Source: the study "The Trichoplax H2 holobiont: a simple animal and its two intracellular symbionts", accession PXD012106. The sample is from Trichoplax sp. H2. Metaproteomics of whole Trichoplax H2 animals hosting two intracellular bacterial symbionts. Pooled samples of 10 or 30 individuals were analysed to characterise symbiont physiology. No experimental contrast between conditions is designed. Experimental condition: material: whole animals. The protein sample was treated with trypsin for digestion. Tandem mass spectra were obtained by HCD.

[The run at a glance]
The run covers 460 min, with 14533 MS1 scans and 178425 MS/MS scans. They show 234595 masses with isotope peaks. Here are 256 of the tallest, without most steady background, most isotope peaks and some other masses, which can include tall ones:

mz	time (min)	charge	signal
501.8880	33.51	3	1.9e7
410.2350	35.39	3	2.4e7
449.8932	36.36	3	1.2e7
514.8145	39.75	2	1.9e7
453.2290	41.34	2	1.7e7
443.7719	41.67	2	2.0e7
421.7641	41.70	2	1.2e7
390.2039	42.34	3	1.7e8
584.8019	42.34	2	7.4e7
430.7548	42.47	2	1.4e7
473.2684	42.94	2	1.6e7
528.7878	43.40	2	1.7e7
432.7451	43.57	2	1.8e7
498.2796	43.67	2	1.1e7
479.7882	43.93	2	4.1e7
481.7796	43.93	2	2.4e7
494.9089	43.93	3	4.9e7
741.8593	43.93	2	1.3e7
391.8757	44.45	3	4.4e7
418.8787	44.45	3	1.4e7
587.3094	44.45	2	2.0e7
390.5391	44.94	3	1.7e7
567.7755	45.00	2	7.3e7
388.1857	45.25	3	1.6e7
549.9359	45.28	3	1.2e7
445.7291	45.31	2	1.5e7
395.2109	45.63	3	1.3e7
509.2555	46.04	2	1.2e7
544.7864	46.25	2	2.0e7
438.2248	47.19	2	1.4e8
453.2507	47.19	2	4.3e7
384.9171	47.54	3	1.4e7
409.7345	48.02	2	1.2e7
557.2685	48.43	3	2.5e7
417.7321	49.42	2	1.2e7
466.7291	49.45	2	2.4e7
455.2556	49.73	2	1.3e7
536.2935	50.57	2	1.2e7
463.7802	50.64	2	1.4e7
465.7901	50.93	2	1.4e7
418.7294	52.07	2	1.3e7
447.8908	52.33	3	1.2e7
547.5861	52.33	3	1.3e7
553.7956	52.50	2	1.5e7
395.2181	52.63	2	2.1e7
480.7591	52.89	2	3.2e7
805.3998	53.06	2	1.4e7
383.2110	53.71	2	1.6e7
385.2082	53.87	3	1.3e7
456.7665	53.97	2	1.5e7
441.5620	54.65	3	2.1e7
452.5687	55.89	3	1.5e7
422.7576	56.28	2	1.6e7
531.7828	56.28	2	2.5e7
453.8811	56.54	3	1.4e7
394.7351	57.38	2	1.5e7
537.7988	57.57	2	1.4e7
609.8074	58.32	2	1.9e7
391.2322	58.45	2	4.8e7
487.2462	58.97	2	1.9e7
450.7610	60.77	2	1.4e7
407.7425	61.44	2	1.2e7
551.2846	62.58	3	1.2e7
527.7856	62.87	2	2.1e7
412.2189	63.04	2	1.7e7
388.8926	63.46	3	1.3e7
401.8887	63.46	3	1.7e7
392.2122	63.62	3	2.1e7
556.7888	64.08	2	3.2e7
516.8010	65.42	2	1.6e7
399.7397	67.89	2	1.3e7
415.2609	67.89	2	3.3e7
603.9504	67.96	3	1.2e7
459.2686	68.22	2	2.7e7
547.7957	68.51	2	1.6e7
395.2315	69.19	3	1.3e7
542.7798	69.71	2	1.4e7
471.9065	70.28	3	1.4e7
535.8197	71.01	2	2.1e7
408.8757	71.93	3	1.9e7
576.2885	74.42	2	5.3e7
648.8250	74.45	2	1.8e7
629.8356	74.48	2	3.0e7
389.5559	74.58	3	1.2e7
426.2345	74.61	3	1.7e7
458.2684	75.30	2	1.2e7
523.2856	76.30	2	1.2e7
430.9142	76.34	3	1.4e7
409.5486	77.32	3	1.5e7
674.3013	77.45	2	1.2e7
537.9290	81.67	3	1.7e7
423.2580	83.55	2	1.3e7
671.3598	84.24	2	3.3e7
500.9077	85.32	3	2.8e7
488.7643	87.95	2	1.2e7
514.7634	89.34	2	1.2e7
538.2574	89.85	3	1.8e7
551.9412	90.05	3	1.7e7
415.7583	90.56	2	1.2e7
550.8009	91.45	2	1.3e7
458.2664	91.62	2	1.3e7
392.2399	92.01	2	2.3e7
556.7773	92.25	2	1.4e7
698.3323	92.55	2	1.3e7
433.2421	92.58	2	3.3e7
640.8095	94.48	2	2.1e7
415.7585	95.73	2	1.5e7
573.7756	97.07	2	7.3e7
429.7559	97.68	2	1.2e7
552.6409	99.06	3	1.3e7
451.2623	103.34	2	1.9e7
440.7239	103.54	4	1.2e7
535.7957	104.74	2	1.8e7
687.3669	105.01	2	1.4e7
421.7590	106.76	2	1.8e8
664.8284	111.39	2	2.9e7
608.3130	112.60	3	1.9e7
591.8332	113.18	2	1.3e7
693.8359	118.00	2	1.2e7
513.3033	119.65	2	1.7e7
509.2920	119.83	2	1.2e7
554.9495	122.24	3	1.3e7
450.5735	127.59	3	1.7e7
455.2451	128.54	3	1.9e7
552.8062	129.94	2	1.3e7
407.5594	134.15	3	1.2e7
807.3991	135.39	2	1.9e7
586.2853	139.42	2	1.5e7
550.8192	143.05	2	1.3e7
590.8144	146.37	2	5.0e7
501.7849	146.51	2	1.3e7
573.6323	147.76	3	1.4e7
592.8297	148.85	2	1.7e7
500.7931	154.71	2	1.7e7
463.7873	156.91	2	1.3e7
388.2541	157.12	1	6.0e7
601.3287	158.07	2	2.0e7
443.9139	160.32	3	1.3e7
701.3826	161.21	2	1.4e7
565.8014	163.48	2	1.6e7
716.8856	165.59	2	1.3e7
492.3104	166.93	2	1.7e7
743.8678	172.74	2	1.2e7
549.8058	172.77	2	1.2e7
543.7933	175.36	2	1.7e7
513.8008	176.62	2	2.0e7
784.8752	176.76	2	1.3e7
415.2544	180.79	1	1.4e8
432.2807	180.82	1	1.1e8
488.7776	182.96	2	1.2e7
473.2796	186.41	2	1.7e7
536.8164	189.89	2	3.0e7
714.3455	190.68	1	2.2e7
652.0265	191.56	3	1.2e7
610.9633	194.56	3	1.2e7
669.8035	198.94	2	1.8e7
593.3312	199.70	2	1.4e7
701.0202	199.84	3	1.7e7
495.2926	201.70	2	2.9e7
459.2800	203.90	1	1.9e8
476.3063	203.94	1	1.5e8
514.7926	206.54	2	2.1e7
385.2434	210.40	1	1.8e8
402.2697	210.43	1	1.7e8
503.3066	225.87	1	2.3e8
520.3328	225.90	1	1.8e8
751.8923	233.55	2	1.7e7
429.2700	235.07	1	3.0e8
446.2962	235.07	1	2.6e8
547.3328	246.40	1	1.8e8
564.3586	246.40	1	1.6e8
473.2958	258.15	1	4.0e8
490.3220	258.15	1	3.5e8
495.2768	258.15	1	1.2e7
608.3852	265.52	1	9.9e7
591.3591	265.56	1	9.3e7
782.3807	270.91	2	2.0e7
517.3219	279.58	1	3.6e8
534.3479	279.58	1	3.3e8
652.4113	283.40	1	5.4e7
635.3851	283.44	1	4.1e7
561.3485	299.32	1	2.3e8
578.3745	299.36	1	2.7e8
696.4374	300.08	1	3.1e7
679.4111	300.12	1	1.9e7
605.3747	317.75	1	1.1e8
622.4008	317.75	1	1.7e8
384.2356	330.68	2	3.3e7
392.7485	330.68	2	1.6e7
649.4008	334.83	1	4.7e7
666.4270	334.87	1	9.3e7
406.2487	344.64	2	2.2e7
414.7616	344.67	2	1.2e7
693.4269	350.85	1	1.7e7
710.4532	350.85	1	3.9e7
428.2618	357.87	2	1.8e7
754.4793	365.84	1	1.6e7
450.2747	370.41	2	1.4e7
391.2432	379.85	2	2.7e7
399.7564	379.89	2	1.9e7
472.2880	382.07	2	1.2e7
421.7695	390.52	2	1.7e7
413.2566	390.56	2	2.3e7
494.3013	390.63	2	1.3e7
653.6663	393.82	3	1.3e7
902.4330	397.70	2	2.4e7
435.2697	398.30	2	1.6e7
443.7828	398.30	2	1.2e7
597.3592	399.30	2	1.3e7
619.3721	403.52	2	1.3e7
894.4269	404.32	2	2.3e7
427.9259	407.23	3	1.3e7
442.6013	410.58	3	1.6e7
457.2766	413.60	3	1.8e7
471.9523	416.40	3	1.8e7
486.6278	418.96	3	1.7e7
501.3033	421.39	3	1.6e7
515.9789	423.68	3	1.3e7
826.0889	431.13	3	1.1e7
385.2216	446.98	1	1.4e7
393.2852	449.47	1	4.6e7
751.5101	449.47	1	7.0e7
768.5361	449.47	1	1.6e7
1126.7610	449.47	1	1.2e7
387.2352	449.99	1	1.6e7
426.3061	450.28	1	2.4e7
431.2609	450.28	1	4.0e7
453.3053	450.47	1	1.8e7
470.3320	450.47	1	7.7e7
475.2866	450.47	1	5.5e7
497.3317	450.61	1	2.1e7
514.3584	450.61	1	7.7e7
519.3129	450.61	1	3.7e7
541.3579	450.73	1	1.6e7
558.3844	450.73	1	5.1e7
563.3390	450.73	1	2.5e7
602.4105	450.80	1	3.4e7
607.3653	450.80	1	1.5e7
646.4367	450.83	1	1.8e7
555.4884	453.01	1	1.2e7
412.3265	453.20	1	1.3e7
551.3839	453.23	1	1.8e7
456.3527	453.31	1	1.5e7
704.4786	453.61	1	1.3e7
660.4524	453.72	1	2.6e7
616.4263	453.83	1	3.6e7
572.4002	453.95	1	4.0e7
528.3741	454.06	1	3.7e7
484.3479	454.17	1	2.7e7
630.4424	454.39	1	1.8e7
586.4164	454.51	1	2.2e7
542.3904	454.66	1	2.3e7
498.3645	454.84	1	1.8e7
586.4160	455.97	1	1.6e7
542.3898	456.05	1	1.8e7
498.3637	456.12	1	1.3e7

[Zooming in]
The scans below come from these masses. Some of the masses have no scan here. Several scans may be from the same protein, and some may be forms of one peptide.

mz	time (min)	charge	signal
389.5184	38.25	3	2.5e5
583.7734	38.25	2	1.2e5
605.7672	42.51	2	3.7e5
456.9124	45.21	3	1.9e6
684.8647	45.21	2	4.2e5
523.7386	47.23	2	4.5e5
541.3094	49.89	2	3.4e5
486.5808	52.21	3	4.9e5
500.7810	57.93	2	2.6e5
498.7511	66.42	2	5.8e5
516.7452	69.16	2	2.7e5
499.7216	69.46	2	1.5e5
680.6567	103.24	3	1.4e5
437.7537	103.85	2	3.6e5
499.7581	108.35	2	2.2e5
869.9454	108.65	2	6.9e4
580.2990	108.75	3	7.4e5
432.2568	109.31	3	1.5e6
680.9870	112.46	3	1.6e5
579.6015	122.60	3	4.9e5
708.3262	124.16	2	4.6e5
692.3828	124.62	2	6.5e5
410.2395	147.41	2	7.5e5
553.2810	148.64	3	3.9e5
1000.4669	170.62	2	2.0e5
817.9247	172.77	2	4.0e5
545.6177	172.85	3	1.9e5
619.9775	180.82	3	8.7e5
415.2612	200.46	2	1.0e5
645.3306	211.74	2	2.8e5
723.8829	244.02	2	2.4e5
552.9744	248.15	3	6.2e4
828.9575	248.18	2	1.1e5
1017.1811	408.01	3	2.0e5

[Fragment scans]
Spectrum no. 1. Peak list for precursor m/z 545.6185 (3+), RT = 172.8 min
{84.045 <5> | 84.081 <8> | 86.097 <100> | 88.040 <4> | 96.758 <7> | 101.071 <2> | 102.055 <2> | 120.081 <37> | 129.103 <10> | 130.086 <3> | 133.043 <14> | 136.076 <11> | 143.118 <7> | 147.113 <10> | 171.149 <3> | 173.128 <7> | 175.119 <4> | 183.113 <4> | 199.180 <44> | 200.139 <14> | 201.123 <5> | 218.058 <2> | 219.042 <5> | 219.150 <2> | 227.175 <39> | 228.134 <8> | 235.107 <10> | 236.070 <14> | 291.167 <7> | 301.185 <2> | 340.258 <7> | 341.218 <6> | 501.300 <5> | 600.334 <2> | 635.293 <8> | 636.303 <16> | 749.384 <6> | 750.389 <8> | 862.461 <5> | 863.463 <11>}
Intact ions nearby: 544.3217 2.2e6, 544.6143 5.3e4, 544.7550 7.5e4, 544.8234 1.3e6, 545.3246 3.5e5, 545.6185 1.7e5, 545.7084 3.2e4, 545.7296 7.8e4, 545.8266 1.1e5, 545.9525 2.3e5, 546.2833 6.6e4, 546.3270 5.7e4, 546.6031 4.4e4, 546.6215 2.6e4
Proposed sequence: NLLLSC[+57.0215]ASSTSPASVK - 90%
Fragment ions: 84.081 Imm-K-NH3; 86.097 Imm-L/I; 129.103 y1-H2O; 130.086 y1-NH3; 133.043 Imm-C(cam); 147.113 y1; 200.139 a2; 228.134 b2; 340.258 internal-LLL; 341.218 b3; 501.300 y5

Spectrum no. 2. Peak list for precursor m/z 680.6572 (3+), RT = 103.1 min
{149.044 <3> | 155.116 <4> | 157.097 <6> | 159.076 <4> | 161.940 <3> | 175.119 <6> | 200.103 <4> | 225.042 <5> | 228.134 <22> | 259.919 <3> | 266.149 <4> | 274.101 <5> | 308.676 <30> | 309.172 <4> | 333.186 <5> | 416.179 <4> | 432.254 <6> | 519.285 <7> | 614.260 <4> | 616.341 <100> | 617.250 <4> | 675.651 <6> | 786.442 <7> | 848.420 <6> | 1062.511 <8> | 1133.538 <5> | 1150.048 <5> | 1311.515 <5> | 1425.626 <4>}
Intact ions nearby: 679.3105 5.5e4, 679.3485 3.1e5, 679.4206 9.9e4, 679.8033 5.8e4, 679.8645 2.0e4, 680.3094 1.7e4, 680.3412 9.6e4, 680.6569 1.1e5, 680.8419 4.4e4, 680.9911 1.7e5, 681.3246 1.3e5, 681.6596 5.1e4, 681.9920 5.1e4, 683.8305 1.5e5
Proposed sequence: AGDTAPTHTC[+57.0215]NGAGIPSVTGR - 90%
Fragment ions: 159.076 internal-TG; 175.119 y1; 274.101 internal-GDT; 308.676 y6^2; 333.186 y3; 416.179 b5; 432.254 y4; 519.285 y5; 616.341 y6; 786.442 y8; 848.420 y17^2; 1311.515 b14

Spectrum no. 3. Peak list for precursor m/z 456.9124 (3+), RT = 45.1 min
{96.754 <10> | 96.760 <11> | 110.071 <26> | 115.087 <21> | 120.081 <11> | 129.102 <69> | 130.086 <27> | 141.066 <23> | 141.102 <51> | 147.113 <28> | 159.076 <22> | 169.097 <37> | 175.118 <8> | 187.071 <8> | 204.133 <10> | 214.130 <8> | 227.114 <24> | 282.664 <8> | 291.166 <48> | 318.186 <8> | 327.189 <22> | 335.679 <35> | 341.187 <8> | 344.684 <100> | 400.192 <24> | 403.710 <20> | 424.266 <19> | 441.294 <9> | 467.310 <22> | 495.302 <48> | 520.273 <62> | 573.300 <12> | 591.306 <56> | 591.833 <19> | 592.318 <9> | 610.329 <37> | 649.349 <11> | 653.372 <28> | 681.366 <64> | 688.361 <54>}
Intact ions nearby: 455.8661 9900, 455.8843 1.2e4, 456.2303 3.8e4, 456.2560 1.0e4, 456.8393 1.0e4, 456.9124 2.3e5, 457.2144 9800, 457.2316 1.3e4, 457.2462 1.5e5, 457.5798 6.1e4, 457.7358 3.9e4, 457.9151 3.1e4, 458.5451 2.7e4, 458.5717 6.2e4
Proposed sequence: ADGRPLAPATQSGK - 99%
Fragment ions: 129.102 y1-H2O; 130.086 y1-NH3; 141.102 internal-AP-CO; 147.113 y1; 159.076 a2; 169.097 internal-AP; 187.071 b2; 204.133 y2; 214.130 internal-GR; 291.166 y3; 335.679 y7-H2O^2; 341.187 b7^2; 344.684 y7^2; 400.192 b4; 424.266 internal-GRPL; 520.273 y5; 573.300 y6-H2O; 591.306 y6; 591.833 y12^2; 592.318 b6-H2O; 610.329 b6; 649.349 y13^2; 653.372 a7; 681.366 b7; 688.361 y7

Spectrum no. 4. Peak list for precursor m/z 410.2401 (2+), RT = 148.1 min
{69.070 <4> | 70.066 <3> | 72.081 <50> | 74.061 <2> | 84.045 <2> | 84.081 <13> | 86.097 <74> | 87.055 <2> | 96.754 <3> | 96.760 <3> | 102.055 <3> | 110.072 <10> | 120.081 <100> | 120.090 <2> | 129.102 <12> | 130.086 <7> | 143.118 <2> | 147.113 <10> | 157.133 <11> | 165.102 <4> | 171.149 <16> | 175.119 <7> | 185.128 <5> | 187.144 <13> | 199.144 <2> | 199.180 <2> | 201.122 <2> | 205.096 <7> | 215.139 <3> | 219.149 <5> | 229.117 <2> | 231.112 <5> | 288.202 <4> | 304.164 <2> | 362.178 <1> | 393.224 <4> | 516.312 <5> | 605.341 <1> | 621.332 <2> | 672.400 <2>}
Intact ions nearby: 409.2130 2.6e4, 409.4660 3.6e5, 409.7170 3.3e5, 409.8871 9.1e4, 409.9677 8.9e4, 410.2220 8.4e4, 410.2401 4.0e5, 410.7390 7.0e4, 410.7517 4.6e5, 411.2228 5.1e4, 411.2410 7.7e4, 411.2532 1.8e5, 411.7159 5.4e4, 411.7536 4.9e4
Proposed sequence: FGVVEIR - 95%
Fragment ions: 72.081 Imm-V; 84.045 Imm-E-H2O; 86.097 Imm-L/I; 102.055 Imm-E; 120.081 Imm-F; 171.149 internal-VV-CO; 175.119 y1; 199.144 internal-VV; 201.122 internal-VE-CO; 205.096 b2; 229.117 internal-VE; 288.202 y2; 304.164 b3; 516.312 y4; 672.400 y6

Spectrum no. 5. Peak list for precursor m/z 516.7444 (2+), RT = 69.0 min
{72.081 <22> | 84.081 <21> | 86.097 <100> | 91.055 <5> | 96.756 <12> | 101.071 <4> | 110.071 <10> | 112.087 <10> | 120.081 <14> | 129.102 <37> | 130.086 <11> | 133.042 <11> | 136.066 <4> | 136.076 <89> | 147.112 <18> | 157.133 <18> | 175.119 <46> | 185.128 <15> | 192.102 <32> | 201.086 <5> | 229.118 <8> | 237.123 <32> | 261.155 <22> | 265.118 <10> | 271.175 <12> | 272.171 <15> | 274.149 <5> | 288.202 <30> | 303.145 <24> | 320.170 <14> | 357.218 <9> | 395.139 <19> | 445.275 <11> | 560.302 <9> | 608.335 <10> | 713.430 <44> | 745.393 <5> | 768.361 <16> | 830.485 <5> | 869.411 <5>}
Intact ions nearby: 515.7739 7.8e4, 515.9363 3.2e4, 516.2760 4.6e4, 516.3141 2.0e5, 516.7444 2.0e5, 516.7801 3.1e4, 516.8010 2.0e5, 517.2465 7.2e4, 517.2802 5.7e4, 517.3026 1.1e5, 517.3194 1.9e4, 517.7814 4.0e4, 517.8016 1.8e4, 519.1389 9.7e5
Proposed sequence: YTC[+57.0215]YAINK - 99%
Fragment ions: 84.081 Imm-K-NH3; 86.097 Imm-L/I; 129.102 y1-H2O; 130.086 y1-NH3; 133.042 Imm-C(cam); 136.076 Imm-Y; 147.112 y1; 157.133 internal-AI-CO; 185.128 internal-AI; 237.123 a2; 261.155 y2; 265.118 b2; 357.218 y3-NH3; 395.139 internal-C[+57.0215]YA; 445.275 y4; 608.335 y5; 768.361 y6; 869.411 y7

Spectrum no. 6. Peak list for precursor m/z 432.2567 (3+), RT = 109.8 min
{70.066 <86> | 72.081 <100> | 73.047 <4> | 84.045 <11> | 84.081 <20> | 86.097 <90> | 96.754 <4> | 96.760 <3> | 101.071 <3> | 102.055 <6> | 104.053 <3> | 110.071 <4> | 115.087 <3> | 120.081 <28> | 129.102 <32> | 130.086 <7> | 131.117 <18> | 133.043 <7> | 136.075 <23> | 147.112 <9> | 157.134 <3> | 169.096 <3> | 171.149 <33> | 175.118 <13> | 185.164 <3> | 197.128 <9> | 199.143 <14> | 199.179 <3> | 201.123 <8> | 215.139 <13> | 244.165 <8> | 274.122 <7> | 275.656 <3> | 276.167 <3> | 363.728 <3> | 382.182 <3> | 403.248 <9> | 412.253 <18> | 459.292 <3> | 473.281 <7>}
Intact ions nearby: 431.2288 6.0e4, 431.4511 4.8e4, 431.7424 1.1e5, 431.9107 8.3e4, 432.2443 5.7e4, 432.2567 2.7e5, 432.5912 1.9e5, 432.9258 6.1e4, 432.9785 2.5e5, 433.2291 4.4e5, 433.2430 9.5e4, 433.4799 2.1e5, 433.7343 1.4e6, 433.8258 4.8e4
Proposed sequence: VVLC[+57.0215]PPAVSKPK - 99%
Fragment ions: 70.066 Imm-P; 72.081 Imm-V; 84.081 Imm-K-NH3; 86.097 Imm-L/I; 129.102 y1-H2O; 130.086 y1-NH3; 133.043 Imm-C(cam); 147.112 y1; 169.096 internal-PA; 171.149 a2; 199.143 b2; 244.165 y2; 274.122 internal-LC[+57.0215]; 363.728 y7^2; 403.248 y8-H2O^2; 412.253 y8^2; 459.292 y4

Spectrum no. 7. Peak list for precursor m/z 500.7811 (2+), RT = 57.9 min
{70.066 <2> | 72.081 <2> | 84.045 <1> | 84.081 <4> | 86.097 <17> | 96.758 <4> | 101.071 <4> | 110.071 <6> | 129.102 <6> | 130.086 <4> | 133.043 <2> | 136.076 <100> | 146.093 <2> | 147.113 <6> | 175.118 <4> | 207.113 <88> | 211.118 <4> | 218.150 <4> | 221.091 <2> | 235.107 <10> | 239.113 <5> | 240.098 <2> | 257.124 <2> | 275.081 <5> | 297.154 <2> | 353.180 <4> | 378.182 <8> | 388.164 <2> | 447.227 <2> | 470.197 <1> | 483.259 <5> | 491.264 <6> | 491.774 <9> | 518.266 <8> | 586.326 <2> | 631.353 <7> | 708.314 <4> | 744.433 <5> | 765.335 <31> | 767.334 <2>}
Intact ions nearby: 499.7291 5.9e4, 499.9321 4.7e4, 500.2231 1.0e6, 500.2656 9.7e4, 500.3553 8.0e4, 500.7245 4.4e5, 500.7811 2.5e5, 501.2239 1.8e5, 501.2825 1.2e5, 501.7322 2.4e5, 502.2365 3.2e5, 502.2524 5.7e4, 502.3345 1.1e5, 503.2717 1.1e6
Proposed sequence: QQILAANSR - 99%
Fragment ions: 84.045 Imm-Q-NH3; 86.097 Imm-L/I; 101.071 a1; 175.118 y1; 239.113 b2-H2O; 240.098 b2-NH3; 257.124 b2; 353.180 b3-NH3; 447.227 y4; 491.774 precursor-H2O^2; 518.266 y5; 631.353 y6; 744.433 y7
Further peaks fit a co-eluting peptide: AYGGC[+57.0215]LC[+57.0215]AK [z=2] - 147.113 y1; 218.150 y2; 235.107 b2; 378.182 y3; 491.264 y4; 708.314 y6; 765.335 y7

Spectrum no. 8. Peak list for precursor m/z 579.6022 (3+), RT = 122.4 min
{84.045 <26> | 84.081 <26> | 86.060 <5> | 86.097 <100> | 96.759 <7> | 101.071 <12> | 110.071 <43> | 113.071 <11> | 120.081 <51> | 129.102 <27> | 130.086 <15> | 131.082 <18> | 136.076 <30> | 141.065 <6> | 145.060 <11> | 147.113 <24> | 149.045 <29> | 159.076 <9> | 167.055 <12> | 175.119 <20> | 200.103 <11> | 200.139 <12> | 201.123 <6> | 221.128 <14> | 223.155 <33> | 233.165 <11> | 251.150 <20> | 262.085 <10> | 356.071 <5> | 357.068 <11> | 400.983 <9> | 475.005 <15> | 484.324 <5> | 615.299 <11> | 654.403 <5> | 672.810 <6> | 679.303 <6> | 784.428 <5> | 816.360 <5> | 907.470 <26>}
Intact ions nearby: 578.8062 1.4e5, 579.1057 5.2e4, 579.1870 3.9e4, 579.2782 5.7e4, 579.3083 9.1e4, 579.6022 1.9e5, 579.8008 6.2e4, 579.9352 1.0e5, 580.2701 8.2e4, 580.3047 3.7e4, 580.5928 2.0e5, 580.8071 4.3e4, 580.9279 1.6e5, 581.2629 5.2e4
Proposed sequence: SGTFDLQATHSDGC[+57.0215]LK - 90%
Fragment ions: 84.045 Imm-Q-NH3; 84.081 Imm-K-NH3; 86.097 Imm-L/I; 101.071 Imm-Q; 110.071 Imm-H; 120.081 Imm-F; 129.102 y1-H2O; 130.086 y1-NH3; 145.060 b2; 147.113 y1; 615.299 y11^2; 672.810 y12^2; 679.303 y6; 816.360 y7

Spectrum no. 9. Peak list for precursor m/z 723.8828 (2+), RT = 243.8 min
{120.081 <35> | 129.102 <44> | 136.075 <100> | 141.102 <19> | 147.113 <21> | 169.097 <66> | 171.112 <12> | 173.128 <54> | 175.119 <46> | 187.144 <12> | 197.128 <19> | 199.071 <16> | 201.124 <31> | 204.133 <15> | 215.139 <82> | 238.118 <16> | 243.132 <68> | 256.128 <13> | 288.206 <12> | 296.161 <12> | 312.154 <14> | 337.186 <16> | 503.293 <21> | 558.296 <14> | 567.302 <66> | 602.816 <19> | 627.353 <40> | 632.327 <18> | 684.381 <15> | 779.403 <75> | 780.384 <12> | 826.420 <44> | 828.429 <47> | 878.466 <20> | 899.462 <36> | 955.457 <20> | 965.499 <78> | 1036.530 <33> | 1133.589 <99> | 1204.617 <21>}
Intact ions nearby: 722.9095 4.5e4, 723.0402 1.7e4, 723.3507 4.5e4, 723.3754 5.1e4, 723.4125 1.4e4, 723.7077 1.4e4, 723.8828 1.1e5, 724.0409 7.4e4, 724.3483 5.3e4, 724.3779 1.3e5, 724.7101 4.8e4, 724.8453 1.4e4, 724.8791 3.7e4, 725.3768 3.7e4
Proposed sequence: EIAPASVFENTLR - 99%
Fragment ions: 120.081 Imm-F; 141.102 internal-AP-CO; 169.097 internal-AP; 175.119 y1; 215.139 a2; 238.118 internal-PAS-H2O; 243.132 b2; 256.128 internal-PAS; 288.206 y2; 296.161 b3-H2O; 503.293 y4; 558.296 y10-H2O^2; 567.302 y10^2; 602.816 y11^2; 632.327 y5; 779.403 y6; 878.466 y7; 965.499 y8; 1036.530 y9; 1133.589 y10; 1204.617 y11

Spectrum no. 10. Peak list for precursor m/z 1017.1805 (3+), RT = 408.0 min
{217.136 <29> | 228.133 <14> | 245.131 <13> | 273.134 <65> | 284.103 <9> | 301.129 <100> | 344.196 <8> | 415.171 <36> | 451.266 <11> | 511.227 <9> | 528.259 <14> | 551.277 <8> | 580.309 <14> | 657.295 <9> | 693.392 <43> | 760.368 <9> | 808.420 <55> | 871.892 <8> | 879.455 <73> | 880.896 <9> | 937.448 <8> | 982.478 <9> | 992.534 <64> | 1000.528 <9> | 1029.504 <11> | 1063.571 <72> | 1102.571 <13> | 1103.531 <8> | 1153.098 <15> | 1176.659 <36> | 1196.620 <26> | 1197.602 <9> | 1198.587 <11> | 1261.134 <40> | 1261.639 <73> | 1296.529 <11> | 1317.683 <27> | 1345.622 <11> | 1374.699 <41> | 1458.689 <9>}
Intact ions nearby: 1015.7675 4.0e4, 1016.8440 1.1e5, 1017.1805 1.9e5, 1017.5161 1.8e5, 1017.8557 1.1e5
Proposed sequence: NWNLESTGDAATRDEVLLALADIEYIR with an M+1 precursor - 99%
Fragment ions: 228.133 internal-NL; 273.134 a2; 284.103 b2-NH3; 301.129 b2; 415.171 b3; 451.266 y3; 511.227 b4-NH3; 528.259 b4; 580.309 y4; 657.295 b5; 693.392 y5; 808.420 y6; 871.892 b16-NH3^2; 879.455 y7; 992.534 y8; 1063.571 y9; 1102.571 y20^2; 1153.098 y21^2; 1176.659 y10; 1196.620 y22^2; 1261.134 y23^2; 1261.639 y23^2+i; 1317.683 y24^2; 1374.699 y25^2

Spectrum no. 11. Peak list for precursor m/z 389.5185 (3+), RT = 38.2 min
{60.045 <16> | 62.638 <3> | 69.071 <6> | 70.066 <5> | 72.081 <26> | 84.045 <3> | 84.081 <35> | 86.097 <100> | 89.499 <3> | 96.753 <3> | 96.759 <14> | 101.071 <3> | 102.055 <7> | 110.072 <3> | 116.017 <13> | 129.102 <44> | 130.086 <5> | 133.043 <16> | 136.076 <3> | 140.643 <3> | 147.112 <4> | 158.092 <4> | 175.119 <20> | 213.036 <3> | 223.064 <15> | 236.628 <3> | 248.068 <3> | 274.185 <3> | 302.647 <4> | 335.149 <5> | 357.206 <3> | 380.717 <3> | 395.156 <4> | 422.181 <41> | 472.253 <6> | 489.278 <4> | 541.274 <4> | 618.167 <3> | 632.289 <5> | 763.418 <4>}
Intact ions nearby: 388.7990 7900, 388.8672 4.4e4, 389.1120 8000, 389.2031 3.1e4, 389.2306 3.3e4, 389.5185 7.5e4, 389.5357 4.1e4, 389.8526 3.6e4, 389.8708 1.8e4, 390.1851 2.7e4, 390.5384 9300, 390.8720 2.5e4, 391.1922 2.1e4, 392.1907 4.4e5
Proposed sequence: VRSEC[+57.0215]ISC[+57.0215]R - 99%
Fragment ions: 60.045 Imm-S; 72.081 Imm-V; 84.045 Imm-E-H2O; 86.097 Imm-L/I; 102.055 Imm-E; 133.043 Imm-C(cam); 158.092 y1-NH3; 175.119 y1; 236.628 b4^2; 248.068 internal-SC[+57.0215]; 335.149 y2; 422.181 y3; 472.253 b4; 632.289 b5

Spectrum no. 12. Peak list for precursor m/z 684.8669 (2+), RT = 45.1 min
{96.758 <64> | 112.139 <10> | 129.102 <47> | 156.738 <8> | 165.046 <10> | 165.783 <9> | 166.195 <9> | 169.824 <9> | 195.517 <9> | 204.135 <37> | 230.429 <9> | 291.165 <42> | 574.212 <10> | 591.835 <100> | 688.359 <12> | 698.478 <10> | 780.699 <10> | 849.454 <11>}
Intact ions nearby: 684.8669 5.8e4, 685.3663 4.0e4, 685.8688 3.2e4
Same neutral mass as scan 3, at another charge and at about the same time. Recurring here: that scan's y2, y3, y7 and y12^2.
Proposed sequence: ADGRPLAPATQSGK - 90%
Fragment ions: 129.102 y1-H2O; 204.135 y2; 291.165 y3; 591.835 y12^2; 688.359 y7; 849.454 b9

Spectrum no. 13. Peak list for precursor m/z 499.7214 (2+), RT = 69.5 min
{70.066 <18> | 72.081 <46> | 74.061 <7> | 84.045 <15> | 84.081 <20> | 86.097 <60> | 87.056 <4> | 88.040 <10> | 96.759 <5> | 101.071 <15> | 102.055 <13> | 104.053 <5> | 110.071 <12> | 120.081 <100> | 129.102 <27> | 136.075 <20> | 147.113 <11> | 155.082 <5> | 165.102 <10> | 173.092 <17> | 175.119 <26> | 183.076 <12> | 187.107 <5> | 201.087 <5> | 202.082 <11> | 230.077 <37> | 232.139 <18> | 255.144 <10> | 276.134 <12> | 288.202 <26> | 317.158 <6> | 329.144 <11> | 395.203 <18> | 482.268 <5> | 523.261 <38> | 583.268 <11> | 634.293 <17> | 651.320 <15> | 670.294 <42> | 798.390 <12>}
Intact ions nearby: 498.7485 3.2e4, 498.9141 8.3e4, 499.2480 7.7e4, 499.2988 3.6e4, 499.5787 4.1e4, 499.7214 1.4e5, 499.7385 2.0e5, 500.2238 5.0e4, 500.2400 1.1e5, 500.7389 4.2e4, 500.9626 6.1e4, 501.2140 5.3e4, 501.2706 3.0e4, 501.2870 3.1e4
Proposed sequence: NDVSFTC[+57.0215]R - 99%
Fragment ions: 72.081 Imm-V; 74.061 Imm-T; 87.056 a1; 88.040 Imm-D; 120.081 Imm-F; 175.119 y1; 202.082 a2; 230.077 b2; 329.144 b3; 583.268 y4; 670.294 y5
Further peaks fit a co-eluting peptide: EAFQQYGR [z=2] - 201.087 b2; 232.139 y2; 395.203 y3; 523.261 y4; 651.320 y5; 798.390 y6

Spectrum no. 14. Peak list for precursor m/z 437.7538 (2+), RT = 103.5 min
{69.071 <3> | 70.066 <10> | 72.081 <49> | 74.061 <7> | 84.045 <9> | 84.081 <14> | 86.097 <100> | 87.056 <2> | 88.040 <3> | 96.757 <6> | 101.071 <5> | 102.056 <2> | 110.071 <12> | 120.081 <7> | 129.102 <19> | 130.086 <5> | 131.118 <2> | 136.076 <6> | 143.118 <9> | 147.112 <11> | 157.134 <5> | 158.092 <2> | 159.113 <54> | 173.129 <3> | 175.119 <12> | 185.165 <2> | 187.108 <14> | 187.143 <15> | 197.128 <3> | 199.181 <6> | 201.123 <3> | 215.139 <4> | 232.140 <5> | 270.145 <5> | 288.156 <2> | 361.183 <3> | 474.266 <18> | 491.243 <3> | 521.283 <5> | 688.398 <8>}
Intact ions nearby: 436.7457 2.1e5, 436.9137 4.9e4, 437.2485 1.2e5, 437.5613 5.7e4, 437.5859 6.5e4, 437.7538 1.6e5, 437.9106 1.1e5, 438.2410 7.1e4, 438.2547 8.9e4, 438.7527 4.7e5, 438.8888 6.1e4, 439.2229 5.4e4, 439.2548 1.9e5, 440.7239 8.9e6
Proposed sequence: SVTILEGR - 99%
Fragment ions: 72.081 Imm-V; 74.061 Imm-T; 84.045 Imm-E-H2O; 86.097 Imm-L/I; 102.056 Imm-E; 158.092 y1-NH3; 159.113 a2; 173.129 internal-VT-CO; 175.119 y1; 187.108 b2; 187.143 internal-TI-CO; 197.128 internal-TI-H2O; 201.123 internal-VT; 215.139 internal-TI; 232.140 y2; 270.145 b3-H2O; 288.156 b3; 361.183 y3; 474.266 y4; 688.398 y6

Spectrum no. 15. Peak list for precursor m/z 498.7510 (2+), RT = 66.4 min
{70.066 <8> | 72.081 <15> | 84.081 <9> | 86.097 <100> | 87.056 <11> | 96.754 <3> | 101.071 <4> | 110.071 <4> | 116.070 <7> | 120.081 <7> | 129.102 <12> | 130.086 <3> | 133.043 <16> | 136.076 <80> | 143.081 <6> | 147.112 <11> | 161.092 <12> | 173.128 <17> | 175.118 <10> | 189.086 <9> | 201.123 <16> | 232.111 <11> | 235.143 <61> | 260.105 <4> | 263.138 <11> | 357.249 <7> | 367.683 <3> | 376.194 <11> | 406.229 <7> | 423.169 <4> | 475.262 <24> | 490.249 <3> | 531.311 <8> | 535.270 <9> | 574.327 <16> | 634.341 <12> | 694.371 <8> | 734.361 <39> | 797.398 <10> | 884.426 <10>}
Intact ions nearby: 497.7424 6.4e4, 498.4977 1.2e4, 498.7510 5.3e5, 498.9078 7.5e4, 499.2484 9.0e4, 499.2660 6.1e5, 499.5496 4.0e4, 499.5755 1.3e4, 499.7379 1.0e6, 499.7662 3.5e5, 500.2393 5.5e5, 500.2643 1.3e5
Proposed sequence: YVC[+57.0215]VVSNR - 99%
Fragment ions: 72.081 Imm-V; 87.056 Imm-N; 133.043 Imm-C(cam); 136.076 Imm-Y; 175.118 y1; 232.111 internal-VC[+57.0215]-CO; 235.143 a2; 260.105 internal-VC[+57.0215]; 263.138 b2; 367.683 y6^2; 376.194 y3; 423.169 b3; 475.262 y4; 574.327 y5; 734.361 y6
Further peaks fit a co-eluting peptide: ISYVETSAK [z=2] - 147.112 y1; 201.123 b2; 406.229 y4; 535.270 y5; 634.341 y6; 797.398 y7

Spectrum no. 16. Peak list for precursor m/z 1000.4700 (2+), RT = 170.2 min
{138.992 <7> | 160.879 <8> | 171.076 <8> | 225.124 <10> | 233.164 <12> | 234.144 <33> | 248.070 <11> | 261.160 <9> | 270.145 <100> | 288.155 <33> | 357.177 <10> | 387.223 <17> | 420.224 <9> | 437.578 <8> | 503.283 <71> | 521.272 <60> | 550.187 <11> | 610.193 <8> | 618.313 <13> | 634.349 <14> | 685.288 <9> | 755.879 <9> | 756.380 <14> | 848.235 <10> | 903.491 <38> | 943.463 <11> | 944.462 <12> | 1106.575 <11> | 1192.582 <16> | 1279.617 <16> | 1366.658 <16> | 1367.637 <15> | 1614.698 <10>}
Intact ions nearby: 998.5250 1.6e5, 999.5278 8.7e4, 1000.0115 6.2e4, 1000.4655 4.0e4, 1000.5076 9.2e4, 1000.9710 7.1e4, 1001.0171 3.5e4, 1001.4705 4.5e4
Proposed sequence: STVVSC[+57.0215]SSSSDPATITWSK - 99%
Fragment ions: 171.076 b2-H2O; 234.144 y2; 248.070 internal-SC[+57.0215]; 270.145 b3-H2O; 288.155 b3; 387.223 b4; 420.224 y3; 521.272 y4; 634.349 y5; 903.491 y8; 1192.582 y11; 1279.617 y12; 1366.658 y13

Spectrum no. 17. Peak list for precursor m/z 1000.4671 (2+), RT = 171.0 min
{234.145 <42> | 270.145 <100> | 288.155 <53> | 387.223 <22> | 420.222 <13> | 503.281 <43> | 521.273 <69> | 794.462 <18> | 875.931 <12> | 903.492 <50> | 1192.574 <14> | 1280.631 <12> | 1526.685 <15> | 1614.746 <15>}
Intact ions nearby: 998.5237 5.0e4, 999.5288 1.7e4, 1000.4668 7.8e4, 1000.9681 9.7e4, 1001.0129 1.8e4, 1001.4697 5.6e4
The same precursor as scan 16. The peaks in common include that scan's b3, b4, y2, y3, y4, y8 and y11.
Proposed sequence: STVVSC[+57.0215]SSSSDPATITWSK - 90%
Fragment ions: 234.145 y2; 270.145 b3-H2O; 288.155 b3; 387.223 b4; 420.222 y3; 521.273 y4; 903.492 y8; 1192.574 y11; 1526.685 y14

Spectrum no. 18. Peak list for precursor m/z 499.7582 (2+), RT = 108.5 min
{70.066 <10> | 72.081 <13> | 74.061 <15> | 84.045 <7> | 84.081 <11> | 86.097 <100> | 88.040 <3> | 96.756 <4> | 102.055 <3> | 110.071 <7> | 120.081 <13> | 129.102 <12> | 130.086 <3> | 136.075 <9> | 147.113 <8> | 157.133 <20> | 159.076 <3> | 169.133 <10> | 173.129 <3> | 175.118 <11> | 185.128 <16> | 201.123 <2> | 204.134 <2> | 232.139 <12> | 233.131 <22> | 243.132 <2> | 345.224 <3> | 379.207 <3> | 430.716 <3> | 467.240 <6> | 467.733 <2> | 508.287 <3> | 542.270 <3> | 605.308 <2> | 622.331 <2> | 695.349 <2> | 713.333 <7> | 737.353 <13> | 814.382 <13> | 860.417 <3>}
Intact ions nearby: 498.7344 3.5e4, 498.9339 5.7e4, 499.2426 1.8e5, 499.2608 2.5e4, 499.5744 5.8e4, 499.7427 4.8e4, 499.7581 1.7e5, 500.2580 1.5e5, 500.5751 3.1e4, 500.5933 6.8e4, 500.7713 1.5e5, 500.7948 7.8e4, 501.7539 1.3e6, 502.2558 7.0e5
Proposed sequence: IATGNYFGR - 99%
Fragment ions: 74.061 Imm-T; 86.097 Imm-L/I; 120.081 Imm-F; 136.075 Imm-Y; 157.133 a2; 159.076 internal-TG; 175.118 y1; 185.128 b2; 232.139 y2; 379.207 y3; 542.270 y4; 713.333 y6; 814.382 y7

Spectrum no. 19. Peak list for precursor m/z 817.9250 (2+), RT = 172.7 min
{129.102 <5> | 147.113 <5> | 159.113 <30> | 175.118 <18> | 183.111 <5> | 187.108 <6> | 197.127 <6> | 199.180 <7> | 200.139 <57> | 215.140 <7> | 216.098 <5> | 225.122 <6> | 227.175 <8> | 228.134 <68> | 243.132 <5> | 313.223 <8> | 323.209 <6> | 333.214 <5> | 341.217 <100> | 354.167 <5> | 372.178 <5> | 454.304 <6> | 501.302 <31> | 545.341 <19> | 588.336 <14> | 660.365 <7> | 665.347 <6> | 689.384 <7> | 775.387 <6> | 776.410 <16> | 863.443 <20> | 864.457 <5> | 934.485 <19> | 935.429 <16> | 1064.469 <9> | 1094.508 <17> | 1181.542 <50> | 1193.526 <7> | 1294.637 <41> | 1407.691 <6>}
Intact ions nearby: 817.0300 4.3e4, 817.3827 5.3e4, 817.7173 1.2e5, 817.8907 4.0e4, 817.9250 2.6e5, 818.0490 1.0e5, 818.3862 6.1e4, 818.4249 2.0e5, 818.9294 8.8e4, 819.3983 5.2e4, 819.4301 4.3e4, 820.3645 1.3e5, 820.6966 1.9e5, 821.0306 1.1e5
Same neutral mass as scan 1, in a different charge state and at about the same time. The peaks in common include scan 1's b2, b3, y1 and y5.
Proposed sequence: NLLLSC[+57.0215]ASSTSPASVK - 99%
Fragment ions: 129.102 y1-H2O; 147.113 y1; 199.180 internal-LL-CO; 200.139 a2; 227.175 internal-LL; 228.134 b2; 313.223 a3; 323.209 b3-H2O; 333.214 y3; 341.217 b3; 454.304 b4; 501.302 y5; 588.336 y6; 689.384 y7; 776.410 y8; 863.443 y9; 934.485 y10; 1094.508 y11; 1181.542 y12; 1294.637 y13; 1407.691 y14
Further peaks fit a co-eluting peptide: SVTNLDKQEEIEEC[+57.0215]DDSGILR [z=3] - 175.118 y1; 187.108 b2; 545.341 y5; 660.365 y6; 935.429 y8; 1064.469 y9

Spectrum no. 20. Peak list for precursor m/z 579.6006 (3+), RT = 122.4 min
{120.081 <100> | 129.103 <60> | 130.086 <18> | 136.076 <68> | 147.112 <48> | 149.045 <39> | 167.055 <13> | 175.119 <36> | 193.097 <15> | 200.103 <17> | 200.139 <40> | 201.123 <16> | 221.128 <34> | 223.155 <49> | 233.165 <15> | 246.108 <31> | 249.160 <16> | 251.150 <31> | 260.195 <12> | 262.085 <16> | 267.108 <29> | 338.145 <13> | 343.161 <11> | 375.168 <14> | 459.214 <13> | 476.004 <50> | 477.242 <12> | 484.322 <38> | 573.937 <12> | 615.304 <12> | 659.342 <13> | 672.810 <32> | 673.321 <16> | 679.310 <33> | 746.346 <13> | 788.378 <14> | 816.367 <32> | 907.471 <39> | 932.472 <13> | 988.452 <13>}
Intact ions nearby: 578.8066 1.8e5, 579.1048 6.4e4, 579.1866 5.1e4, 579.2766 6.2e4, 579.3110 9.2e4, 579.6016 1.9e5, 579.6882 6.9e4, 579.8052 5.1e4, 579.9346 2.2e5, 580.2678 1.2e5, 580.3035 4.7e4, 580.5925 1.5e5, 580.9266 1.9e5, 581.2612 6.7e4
Same precursor as scan 8 and at about the same time. Recurring here: that scan's y1, y6, y7, y11^2 and y12^2.
Proposed sequence: SGTFDLQATHSDGC[+57.0215]LK - 99%
Fragment ions: 120.081 Imm-F; 129.103 y1-H2O; 130.086 y1-NH3; 147.112 y1; 246.108 b3; 260.195 y2; 375.168 b4-H2O; 459.214 y8^2; 477.242 y4; 573.937 precursor-NH3^3; 615.304 y11^2; 672.810 y12^2; 679.310 y6; 746.346 y13^2; 816.367 y7; 988.452 y9

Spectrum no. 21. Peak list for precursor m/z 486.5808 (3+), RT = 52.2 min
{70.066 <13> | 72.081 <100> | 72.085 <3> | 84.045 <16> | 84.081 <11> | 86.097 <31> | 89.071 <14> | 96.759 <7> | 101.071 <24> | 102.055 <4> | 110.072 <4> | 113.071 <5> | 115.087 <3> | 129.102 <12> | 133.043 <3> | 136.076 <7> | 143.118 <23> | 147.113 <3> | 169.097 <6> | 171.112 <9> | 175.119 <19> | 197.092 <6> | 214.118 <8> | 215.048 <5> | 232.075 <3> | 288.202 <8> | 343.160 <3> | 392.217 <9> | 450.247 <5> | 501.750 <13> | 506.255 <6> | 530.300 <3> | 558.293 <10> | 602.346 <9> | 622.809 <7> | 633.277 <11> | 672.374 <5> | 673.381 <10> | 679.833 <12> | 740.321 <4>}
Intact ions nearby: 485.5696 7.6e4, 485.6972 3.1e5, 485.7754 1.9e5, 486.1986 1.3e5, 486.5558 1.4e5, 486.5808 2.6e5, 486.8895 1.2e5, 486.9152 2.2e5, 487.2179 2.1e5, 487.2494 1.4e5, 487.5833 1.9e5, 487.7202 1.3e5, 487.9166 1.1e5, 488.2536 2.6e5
Proposed sequence: VNEINRVPSNC[+57.0215]R - 99%
Fragment ions: 70.066 Imm-P; 72.081 Imm-V; 84.045 Imm-E-H2O; 86.097 Imm-L/I; 102.055 Imm-E; 133.043 Imm-C(cam); 175.119 y1; 197.092 b2-NH3; 214.118 b2; 343.160 b3; 501.750 y8^2; 558.293 y9^2; 622.809 y10^2; 633.277 y5; 679.833 y11^2

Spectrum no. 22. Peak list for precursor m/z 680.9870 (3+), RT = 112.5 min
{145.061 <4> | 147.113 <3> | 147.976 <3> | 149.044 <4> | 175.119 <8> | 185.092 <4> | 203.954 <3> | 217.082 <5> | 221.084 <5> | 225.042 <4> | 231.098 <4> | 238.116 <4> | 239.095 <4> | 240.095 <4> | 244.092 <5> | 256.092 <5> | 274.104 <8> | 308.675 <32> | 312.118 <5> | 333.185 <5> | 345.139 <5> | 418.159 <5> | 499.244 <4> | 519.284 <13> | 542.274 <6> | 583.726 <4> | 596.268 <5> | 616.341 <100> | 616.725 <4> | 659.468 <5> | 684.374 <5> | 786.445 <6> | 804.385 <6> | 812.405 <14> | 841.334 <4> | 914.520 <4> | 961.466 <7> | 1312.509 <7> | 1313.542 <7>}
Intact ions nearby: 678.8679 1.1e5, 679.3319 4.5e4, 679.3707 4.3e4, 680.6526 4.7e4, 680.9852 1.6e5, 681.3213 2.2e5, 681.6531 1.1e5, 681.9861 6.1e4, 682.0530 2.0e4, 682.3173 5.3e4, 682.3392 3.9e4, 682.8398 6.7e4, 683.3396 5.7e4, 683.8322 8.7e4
Compared with scan 2, this peptide measures about 0.99 Da heavier. Shared peaks include scan 2's y1, y3, y5, y6, y6^2 and y8. Shifted by that mass: that scan's b14 to 1312.509.
Proposed sequence: AGDTAPTHTC[+57.0215]N[+0.9840]GAGIPSVTGR - 85%
Fragment ions: 175.119 y1; 185.092 internal-PS; 217.082 internal-DT; 244.092 b3; 256.092 internal-GDT-H2O; 274.104 internal-GDT; 308.675 y6^2; 333.185 y3; 345.139 b4; 519.284 y5; 583.726 b12-H2O^2; 596.268 b7-H2O; 616.341 y6; 786.445 y8; 804.385 y16-H2O^2; 914.520 y10; 1312.509 b14

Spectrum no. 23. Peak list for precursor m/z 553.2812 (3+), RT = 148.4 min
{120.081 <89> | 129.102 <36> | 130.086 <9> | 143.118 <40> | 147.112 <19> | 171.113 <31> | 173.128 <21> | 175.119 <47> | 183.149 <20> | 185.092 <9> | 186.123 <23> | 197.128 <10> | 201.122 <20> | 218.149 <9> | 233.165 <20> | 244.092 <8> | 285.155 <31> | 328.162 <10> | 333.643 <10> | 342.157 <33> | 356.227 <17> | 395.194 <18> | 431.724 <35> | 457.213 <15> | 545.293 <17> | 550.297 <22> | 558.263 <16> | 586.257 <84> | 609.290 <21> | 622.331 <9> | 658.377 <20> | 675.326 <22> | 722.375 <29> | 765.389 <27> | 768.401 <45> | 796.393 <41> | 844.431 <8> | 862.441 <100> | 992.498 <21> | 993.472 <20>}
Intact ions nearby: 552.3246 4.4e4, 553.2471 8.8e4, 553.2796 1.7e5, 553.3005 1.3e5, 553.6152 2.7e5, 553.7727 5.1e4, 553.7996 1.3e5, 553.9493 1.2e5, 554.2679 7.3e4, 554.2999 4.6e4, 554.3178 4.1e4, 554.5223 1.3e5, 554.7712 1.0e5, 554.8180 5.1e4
Proposed sequence: GRENEPLPSQFIDR - 99%
Fragment ions: 120.081 Imm-F; 175.119 y1; 185.092 internal-PS; 244.092 internal-EN; 333.643 b6-NH3^2; 342.157 b6^2; 431.724 y7^2; 457.213 b4; 550.297 y4; 558.263 a5; 586.257 b5; 765.389 y6; 768.401 a7; 796.393 b7; 844.431 y7-H2O; 862.441 y7

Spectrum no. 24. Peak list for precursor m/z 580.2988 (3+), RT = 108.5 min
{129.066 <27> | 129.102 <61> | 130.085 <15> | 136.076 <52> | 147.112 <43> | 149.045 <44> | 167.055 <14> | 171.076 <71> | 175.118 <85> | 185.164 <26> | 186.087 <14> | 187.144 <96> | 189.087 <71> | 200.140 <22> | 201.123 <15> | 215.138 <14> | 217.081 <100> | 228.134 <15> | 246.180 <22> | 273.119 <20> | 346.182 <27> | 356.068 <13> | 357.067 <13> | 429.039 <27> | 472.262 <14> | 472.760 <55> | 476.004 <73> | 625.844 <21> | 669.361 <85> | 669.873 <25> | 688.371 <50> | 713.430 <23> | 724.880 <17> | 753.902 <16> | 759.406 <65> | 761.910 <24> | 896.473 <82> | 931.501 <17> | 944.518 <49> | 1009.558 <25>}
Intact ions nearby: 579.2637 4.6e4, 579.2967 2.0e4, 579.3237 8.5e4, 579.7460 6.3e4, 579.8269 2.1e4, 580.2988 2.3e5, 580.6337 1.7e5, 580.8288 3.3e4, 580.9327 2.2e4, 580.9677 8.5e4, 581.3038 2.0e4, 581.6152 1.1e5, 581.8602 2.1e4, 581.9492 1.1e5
Proposed sequence: TDGQSLQLHATQIGNR - 99%
Fragment ions: 175.118 y1; 186.087 internal-GQ; 189.087 a2; 201.123 internal-SL; 217.081 b2; 273.119 internal-GQS; 346.182 y3; 625.844 y11^2; 669.361 y12^2; 688.371 y6; 724.880 y13-NH3^2; 759.406 y7; 761.910 y14^2; 896.473 y8; 1009.558 y9

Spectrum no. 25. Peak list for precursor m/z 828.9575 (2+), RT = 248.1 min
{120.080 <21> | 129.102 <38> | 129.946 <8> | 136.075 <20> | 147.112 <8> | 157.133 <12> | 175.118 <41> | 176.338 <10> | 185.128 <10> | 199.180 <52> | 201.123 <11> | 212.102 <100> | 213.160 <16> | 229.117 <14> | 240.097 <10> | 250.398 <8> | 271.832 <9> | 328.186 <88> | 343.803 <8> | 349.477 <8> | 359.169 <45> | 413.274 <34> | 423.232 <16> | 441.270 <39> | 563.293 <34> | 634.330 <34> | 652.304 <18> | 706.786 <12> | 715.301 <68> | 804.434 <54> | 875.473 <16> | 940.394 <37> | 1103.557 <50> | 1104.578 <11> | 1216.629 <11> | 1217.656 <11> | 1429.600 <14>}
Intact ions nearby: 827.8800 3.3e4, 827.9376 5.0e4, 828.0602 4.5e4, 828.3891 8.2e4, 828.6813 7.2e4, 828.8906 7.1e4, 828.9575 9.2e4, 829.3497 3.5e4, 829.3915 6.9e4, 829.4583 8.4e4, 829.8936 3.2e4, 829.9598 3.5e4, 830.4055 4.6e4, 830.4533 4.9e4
Proposed sequence: LDVLINNAGLAGPAYR - 99%
Fragment ions: 136.075 Imm-Y; 157.133 internal-LA-CO; 175.118 y1; 185.128 internal-LA; 201.123 a2; 213.160 internal-VL; 229.117 b2; 328.186 b3; 413.274 a4; 441.270 b4; 563.293 y5; 634.330 y6; 804.434 y8; 875.473 y9; 1103.557 y11
Further peaks fit a co-eluting peptide: IIPNFMC[+57.0215]QGGDFTR [z=2] - 423.232 y3; 652.304 y6; 940.394 y8; 1429.600 y12

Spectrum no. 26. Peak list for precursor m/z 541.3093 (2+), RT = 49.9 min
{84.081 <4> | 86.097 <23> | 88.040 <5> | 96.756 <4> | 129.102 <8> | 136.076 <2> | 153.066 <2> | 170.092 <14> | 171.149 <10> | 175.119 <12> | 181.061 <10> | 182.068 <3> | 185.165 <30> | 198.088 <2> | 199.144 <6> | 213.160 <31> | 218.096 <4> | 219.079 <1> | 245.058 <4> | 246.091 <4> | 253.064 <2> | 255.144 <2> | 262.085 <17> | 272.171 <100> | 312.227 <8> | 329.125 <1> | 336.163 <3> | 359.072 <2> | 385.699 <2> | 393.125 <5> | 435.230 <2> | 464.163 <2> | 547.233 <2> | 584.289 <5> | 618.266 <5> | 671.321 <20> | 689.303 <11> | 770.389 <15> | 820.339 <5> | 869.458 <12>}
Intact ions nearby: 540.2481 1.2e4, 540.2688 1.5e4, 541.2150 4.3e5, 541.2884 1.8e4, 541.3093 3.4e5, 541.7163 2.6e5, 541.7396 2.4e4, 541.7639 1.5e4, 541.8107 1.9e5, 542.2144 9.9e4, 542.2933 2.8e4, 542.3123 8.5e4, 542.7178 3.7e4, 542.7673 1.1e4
Proposed sequence: IVVVSSNAHR - 99%
Fragment ions: 86.097 Imm-L/I; 171.149 internal-VV-CO; 175.119 y1; 185.165 a2; 199.144 internal-VV; 213.160 b2; 312.227 b3; 336.163 y6^2; 385.699 y7^2; 435.230 y8^2; 584.289 y5; 671.321 y6; 770.389 y7; 869.458 y8
Further peaks fit a co-eluting peptide: NM[+15.9949]MAAC[+57.0215]DPR [z=2] - 262.085 b2; 272.171 y2; 393.125 b3; 464.163 b4; 618.266 y5; 689.303 y6; 820.339 y7

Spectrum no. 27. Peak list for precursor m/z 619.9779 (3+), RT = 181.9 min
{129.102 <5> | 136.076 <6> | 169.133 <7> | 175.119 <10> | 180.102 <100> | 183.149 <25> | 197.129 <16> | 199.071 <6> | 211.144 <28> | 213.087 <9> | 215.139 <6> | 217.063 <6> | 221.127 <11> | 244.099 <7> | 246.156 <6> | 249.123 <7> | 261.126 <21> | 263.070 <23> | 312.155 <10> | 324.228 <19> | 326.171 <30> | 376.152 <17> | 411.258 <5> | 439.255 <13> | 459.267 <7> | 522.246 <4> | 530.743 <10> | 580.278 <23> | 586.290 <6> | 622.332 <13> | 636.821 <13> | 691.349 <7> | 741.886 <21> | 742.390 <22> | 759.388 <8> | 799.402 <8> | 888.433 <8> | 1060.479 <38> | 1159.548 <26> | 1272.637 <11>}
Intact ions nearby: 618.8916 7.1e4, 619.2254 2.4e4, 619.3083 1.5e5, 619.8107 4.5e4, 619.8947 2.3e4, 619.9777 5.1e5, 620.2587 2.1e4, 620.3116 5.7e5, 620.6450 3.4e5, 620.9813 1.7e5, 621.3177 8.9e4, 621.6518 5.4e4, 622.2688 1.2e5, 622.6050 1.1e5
Proposed sequence: no reliable match

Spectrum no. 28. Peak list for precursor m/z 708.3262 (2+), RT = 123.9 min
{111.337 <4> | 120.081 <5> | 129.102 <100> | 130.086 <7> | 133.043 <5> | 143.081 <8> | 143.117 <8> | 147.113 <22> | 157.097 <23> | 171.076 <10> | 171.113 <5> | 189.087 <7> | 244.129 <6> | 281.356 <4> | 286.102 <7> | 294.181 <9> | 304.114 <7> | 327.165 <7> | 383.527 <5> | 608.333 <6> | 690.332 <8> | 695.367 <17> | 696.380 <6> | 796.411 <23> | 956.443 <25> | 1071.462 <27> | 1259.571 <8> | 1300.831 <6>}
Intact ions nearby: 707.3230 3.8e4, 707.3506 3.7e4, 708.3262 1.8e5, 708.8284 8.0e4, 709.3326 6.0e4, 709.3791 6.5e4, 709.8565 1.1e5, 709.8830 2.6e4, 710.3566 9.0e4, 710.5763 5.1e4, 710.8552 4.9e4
Proposed sequence: GVSTDC[+57.0215]TSSNLFK - 99%
Fragment ions: 120.081 Imm-F; 129.102 a2; 130.086 y1-NH3; 133.043 Imm-C(cam); 147.113 y1; 157.097 b2; 171.076 internal-ST-H2O; 189.087 internal-ST; 244.129 b3; 286.102 internal-STD-H2O; 294.181 y2; 304.114 internal-STD; 327.165 b4-H2O; 608.333 y5; 695.367 y6; 796.411 y7; 956.443 y8; 1071.462 y9; 1259.571 y11

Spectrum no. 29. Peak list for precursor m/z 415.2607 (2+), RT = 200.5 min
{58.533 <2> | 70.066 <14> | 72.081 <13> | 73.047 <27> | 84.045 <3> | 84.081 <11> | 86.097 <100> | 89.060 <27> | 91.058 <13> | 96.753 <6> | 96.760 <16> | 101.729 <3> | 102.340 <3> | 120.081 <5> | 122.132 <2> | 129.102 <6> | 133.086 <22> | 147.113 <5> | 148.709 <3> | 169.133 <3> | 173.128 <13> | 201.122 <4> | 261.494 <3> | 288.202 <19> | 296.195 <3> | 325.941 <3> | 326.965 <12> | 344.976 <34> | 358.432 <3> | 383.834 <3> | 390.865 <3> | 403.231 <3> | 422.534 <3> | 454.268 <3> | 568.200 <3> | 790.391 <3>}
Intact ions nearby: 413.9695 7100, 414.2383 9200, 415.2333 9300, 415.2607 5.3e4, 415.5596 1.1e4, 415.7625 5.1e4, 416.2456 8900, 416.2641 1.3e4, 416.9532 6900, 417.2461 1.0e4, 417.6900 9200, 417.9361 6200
Proposed sequence: unassigned

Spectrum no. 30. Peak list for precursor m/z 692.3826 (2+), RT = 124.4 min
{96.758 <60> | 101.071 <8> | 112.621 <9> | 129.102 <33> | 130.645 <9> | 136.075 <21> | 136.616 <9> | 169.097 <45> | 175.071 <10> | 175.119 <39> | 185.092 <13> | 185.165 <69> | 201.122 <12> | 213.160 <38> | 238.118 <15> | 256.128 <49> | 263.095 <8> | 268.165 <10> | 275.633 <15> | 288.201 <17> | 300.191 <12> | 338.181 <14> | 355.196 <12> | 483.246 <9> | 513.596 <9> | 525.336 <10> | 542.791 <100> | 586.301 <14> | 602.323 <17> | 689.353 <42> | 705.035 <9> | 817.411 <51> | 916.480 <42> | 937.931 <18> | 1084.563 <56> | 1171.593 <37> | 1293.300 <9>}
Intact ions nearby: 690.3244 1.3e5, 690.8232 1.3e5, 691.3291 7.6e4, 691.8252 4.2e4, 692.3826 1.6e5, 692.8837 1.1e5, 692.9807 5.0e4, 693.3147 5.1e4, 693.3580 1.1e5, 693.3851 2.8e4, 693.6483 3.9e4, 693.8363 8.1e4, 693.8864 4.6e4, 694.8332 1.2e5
Proposed sequence: VLSPAVQSGQELR - 99%
Fragment ions: 101.071 Imm-Q; 169.097 internal-PA; 175.119 y1; 185.092 internal-SP; 185.165 a2; 201.122 internal-LS; 213.160 b2; 238.118 internal-SPA-H2O; 256.128 internal-SPA; 268.165 internal-PAV; 288.201 y2; 300.191 b3; 355.196 internal-SPAV; 542.791 y10^2; 586.301 y11^2; 602.323 y5; 689.353 y6; 817.411 y7; 916.480 y8; 1084.563 y10; 1171.593 y11

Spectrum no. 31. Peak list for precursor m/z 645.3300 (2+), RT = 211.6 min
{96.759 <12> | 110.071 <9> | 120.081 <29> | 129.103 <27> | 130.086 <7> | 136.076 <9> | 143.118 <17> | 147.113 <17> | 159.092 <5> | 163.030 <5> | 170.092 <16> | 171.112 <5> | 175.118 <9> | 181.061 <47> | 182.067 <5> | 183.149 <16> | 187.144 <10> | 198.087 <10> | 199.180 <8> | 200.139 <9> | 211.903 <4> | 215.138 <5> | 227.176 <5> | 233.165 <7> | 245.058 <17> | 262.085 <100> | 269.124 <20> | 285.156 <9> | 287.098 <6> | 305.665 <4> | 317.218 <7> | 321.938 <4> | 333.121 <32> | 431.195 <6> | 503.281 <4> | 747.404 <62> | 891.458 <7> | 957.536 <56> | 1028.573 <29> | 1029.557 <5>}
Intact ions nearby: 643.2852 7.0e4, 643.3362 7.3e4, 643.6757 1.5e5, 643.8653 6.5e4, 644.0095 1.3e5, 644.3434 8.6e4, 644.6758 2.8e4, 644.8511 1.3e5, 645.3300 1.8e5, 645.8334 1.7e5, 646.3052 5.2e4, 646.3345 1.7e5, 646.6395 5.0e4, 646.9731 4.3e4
Proposed sequence: NM[+15.9949]APIPFADGLK - 99%
Fragment ions: 120.081 Imm-F; 129.103 y1-H2O; 130.086 y1-NH3; 143.118 internal-GL-CO; 147.113 y1; 171.112 internal-GL; 198.087 b2-CH4SO; 245.058 b2-NH3; 262.085 b2; 269.124 b3-CH4SO; 317.218 y3; 333.121 b3; 431.195 internal-PFAD; 503.281 y5; 747.404 y7; 957.536 y9; 1028.573 y10

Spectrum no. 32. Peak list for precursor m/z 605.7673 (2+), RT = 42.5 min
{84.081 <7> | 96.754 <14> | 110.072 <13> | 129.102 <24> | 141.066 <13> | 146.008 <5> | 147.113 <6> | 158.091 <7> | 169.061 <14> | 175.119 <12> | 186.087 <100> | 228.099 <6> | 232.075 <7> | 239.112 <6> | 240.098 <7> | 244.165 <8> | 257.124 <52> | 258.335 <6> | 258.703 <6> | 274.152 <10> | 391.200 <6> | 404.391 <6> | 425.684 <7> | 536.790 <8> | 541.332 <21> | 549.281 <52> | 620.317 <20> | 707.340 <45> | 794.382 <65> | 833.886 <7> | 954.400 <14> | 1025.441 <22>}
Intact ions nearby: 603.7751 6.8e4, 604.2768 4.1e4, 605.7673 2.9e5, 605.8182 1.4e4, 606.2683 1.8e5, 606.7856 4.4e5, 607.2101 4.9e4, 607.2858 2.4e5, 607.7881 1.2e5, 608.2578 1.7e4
Proposed sequence: ANAC[+57.0215]SSAPYNR - 99%
Fragment ions: 158.091 a2; 169.061 b2-NH3; 175.119 y1; 186.087 b2; 232.075 internal-AC[+57.0215]; 239.112 b3-H2O; 240.098 b3-NH3; 257.124 b3; 549.281 y4; 620.317 y5; 707.340 y6; 794.382 y7; 954.400 y8; 1025.441 y9

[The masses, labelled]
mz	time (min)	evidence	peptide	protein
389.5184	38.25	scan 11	VRSEC[+57.0215]ISC[+57.0215]R	perl 1
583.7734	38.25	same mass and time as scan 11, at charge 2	VRSEC[+57.0215]ISC[+57.0215]R	perl 1
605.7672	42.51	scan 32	ANAC[+57.0215]SSAPYNR	perl 1
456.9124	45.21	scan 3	ADGRPLAPATQSGK	perl 1
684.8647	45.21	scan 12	ADGRPLAPATQSGK	perl 1
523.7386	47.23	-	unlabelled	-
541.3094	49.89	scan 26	IVVVSSNAHR	Retinol dehydrogenase 14 (B3RZ12)
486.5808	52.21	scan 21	VNEINRVPSNC[+57.0215]R	perl 1
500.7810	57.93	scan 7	QQILAANSR	perl 1
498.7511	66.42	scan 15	YVC[+57.0215]VVSNR	perl 1
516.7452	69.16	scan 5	YTC[+57.0215]YAINK	perl 1
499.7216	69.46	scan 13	NDVSFTC[+57.0215]R	perl 1
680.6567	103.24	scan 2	AGDTAPTHTC[+57.0215]NGAGIPSVTGR	perl 1
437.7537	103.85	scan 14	SVTILEGR	perl 1
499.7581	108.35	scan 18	IATGNYFGR	perl 1
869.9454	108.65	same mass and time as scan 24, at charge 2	TDGQSLQLHATQIGNR	perl 1
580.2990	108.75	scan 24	TDGQSLQLHATQIGNR	perl 1
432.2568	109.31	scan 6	VVLC[+57.0215]PPAVSKPK	Rac1 protein (B3RJ81)
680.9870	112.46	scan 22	AGDTAPTHTC[+57.0215]N[+0.9840]GAGIPSVTGR	perl 1
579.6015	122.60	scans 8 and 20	SGTFDLQATHSDGC[+57.0215]LK	perl 1
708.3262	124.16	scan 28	GVSTDC[+57.0215]TSSNLFK	perl 1
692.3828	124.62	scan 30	VLSPAVQSGQELR	perl 1
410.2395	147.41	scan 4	FGVVEIR	perl 1
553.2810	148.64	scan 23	GRENEPLPSQFIDR	perl 1
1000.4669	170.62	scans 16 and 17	STVVSC[+57.0215]SSSSDPATITWSK	perl 1
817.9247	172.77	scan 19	NLLLSC[+57.0215]ASSTSPASVK	perl 1
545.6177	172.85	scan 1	NLLLSC[+57.0215]ASSTSPASVK	perl 1
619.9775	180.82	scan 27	unlabelled	-
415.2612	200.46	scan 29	unlabelled	-
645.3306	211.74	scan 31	NM[+15.9949]APIPFADGLK	Rac1 protein (B3RJ81)
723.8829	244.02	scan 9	EIAPASVFENTLR	perl 1
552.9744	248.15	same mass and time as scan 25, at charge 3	LDVLINNAGLAGPAYR	Retinol dehydrogenase 14 (B3RZ12)
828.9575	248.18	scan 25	LDVLINNAGLAGPAYR	Retinol dehydrogenase 14 (B3RZ12)
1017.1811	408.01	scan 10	NWNLESTGDAATRDEVLLALADIEYIR with an M+1 precursor	perl 1

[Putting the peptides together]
- Scans 1, 2, 3, 4, 5, 7, 8, 9, 10, 11, 12, 13, 14, 15, 16, 17, 18, 19, 20, 21, 22, 23, 24, 28, 30 and 32: 21 peptides of Perlecan-like perl 1 protein (perl 1, A0A0F6QN00, Trichoplax adhaerens). These scans cover residues 367-374, 831-843, 1448-1456, 1607-1622, 1629-1639, 1755-1763, 1775-1801, 1866-1874, 2069-2080, 2117-2137, 2597-2604, 3843-3855, 3905-3912, 4193-4205, 4365-4378, 4609-4624, 4775-4801, 4978-4993 and 5219-5239 of its 5292 residues.
- Scans 6 and 31: 2 peptides of Rac1 protein (TRIADDRAFT_49573, B3RJ81, Trichoplax adhaerens). These scans cover residues 133-144 and 175-186 of its 197 residues.
- Scans 25 and 26: 2 peptides of Retinol dehydrogenase 14 (TRIADDRAFT_57289, B3RZ12, Trichoplax adhaerens). These scans cover residues 114-129 and 166-175 of its 320 residues.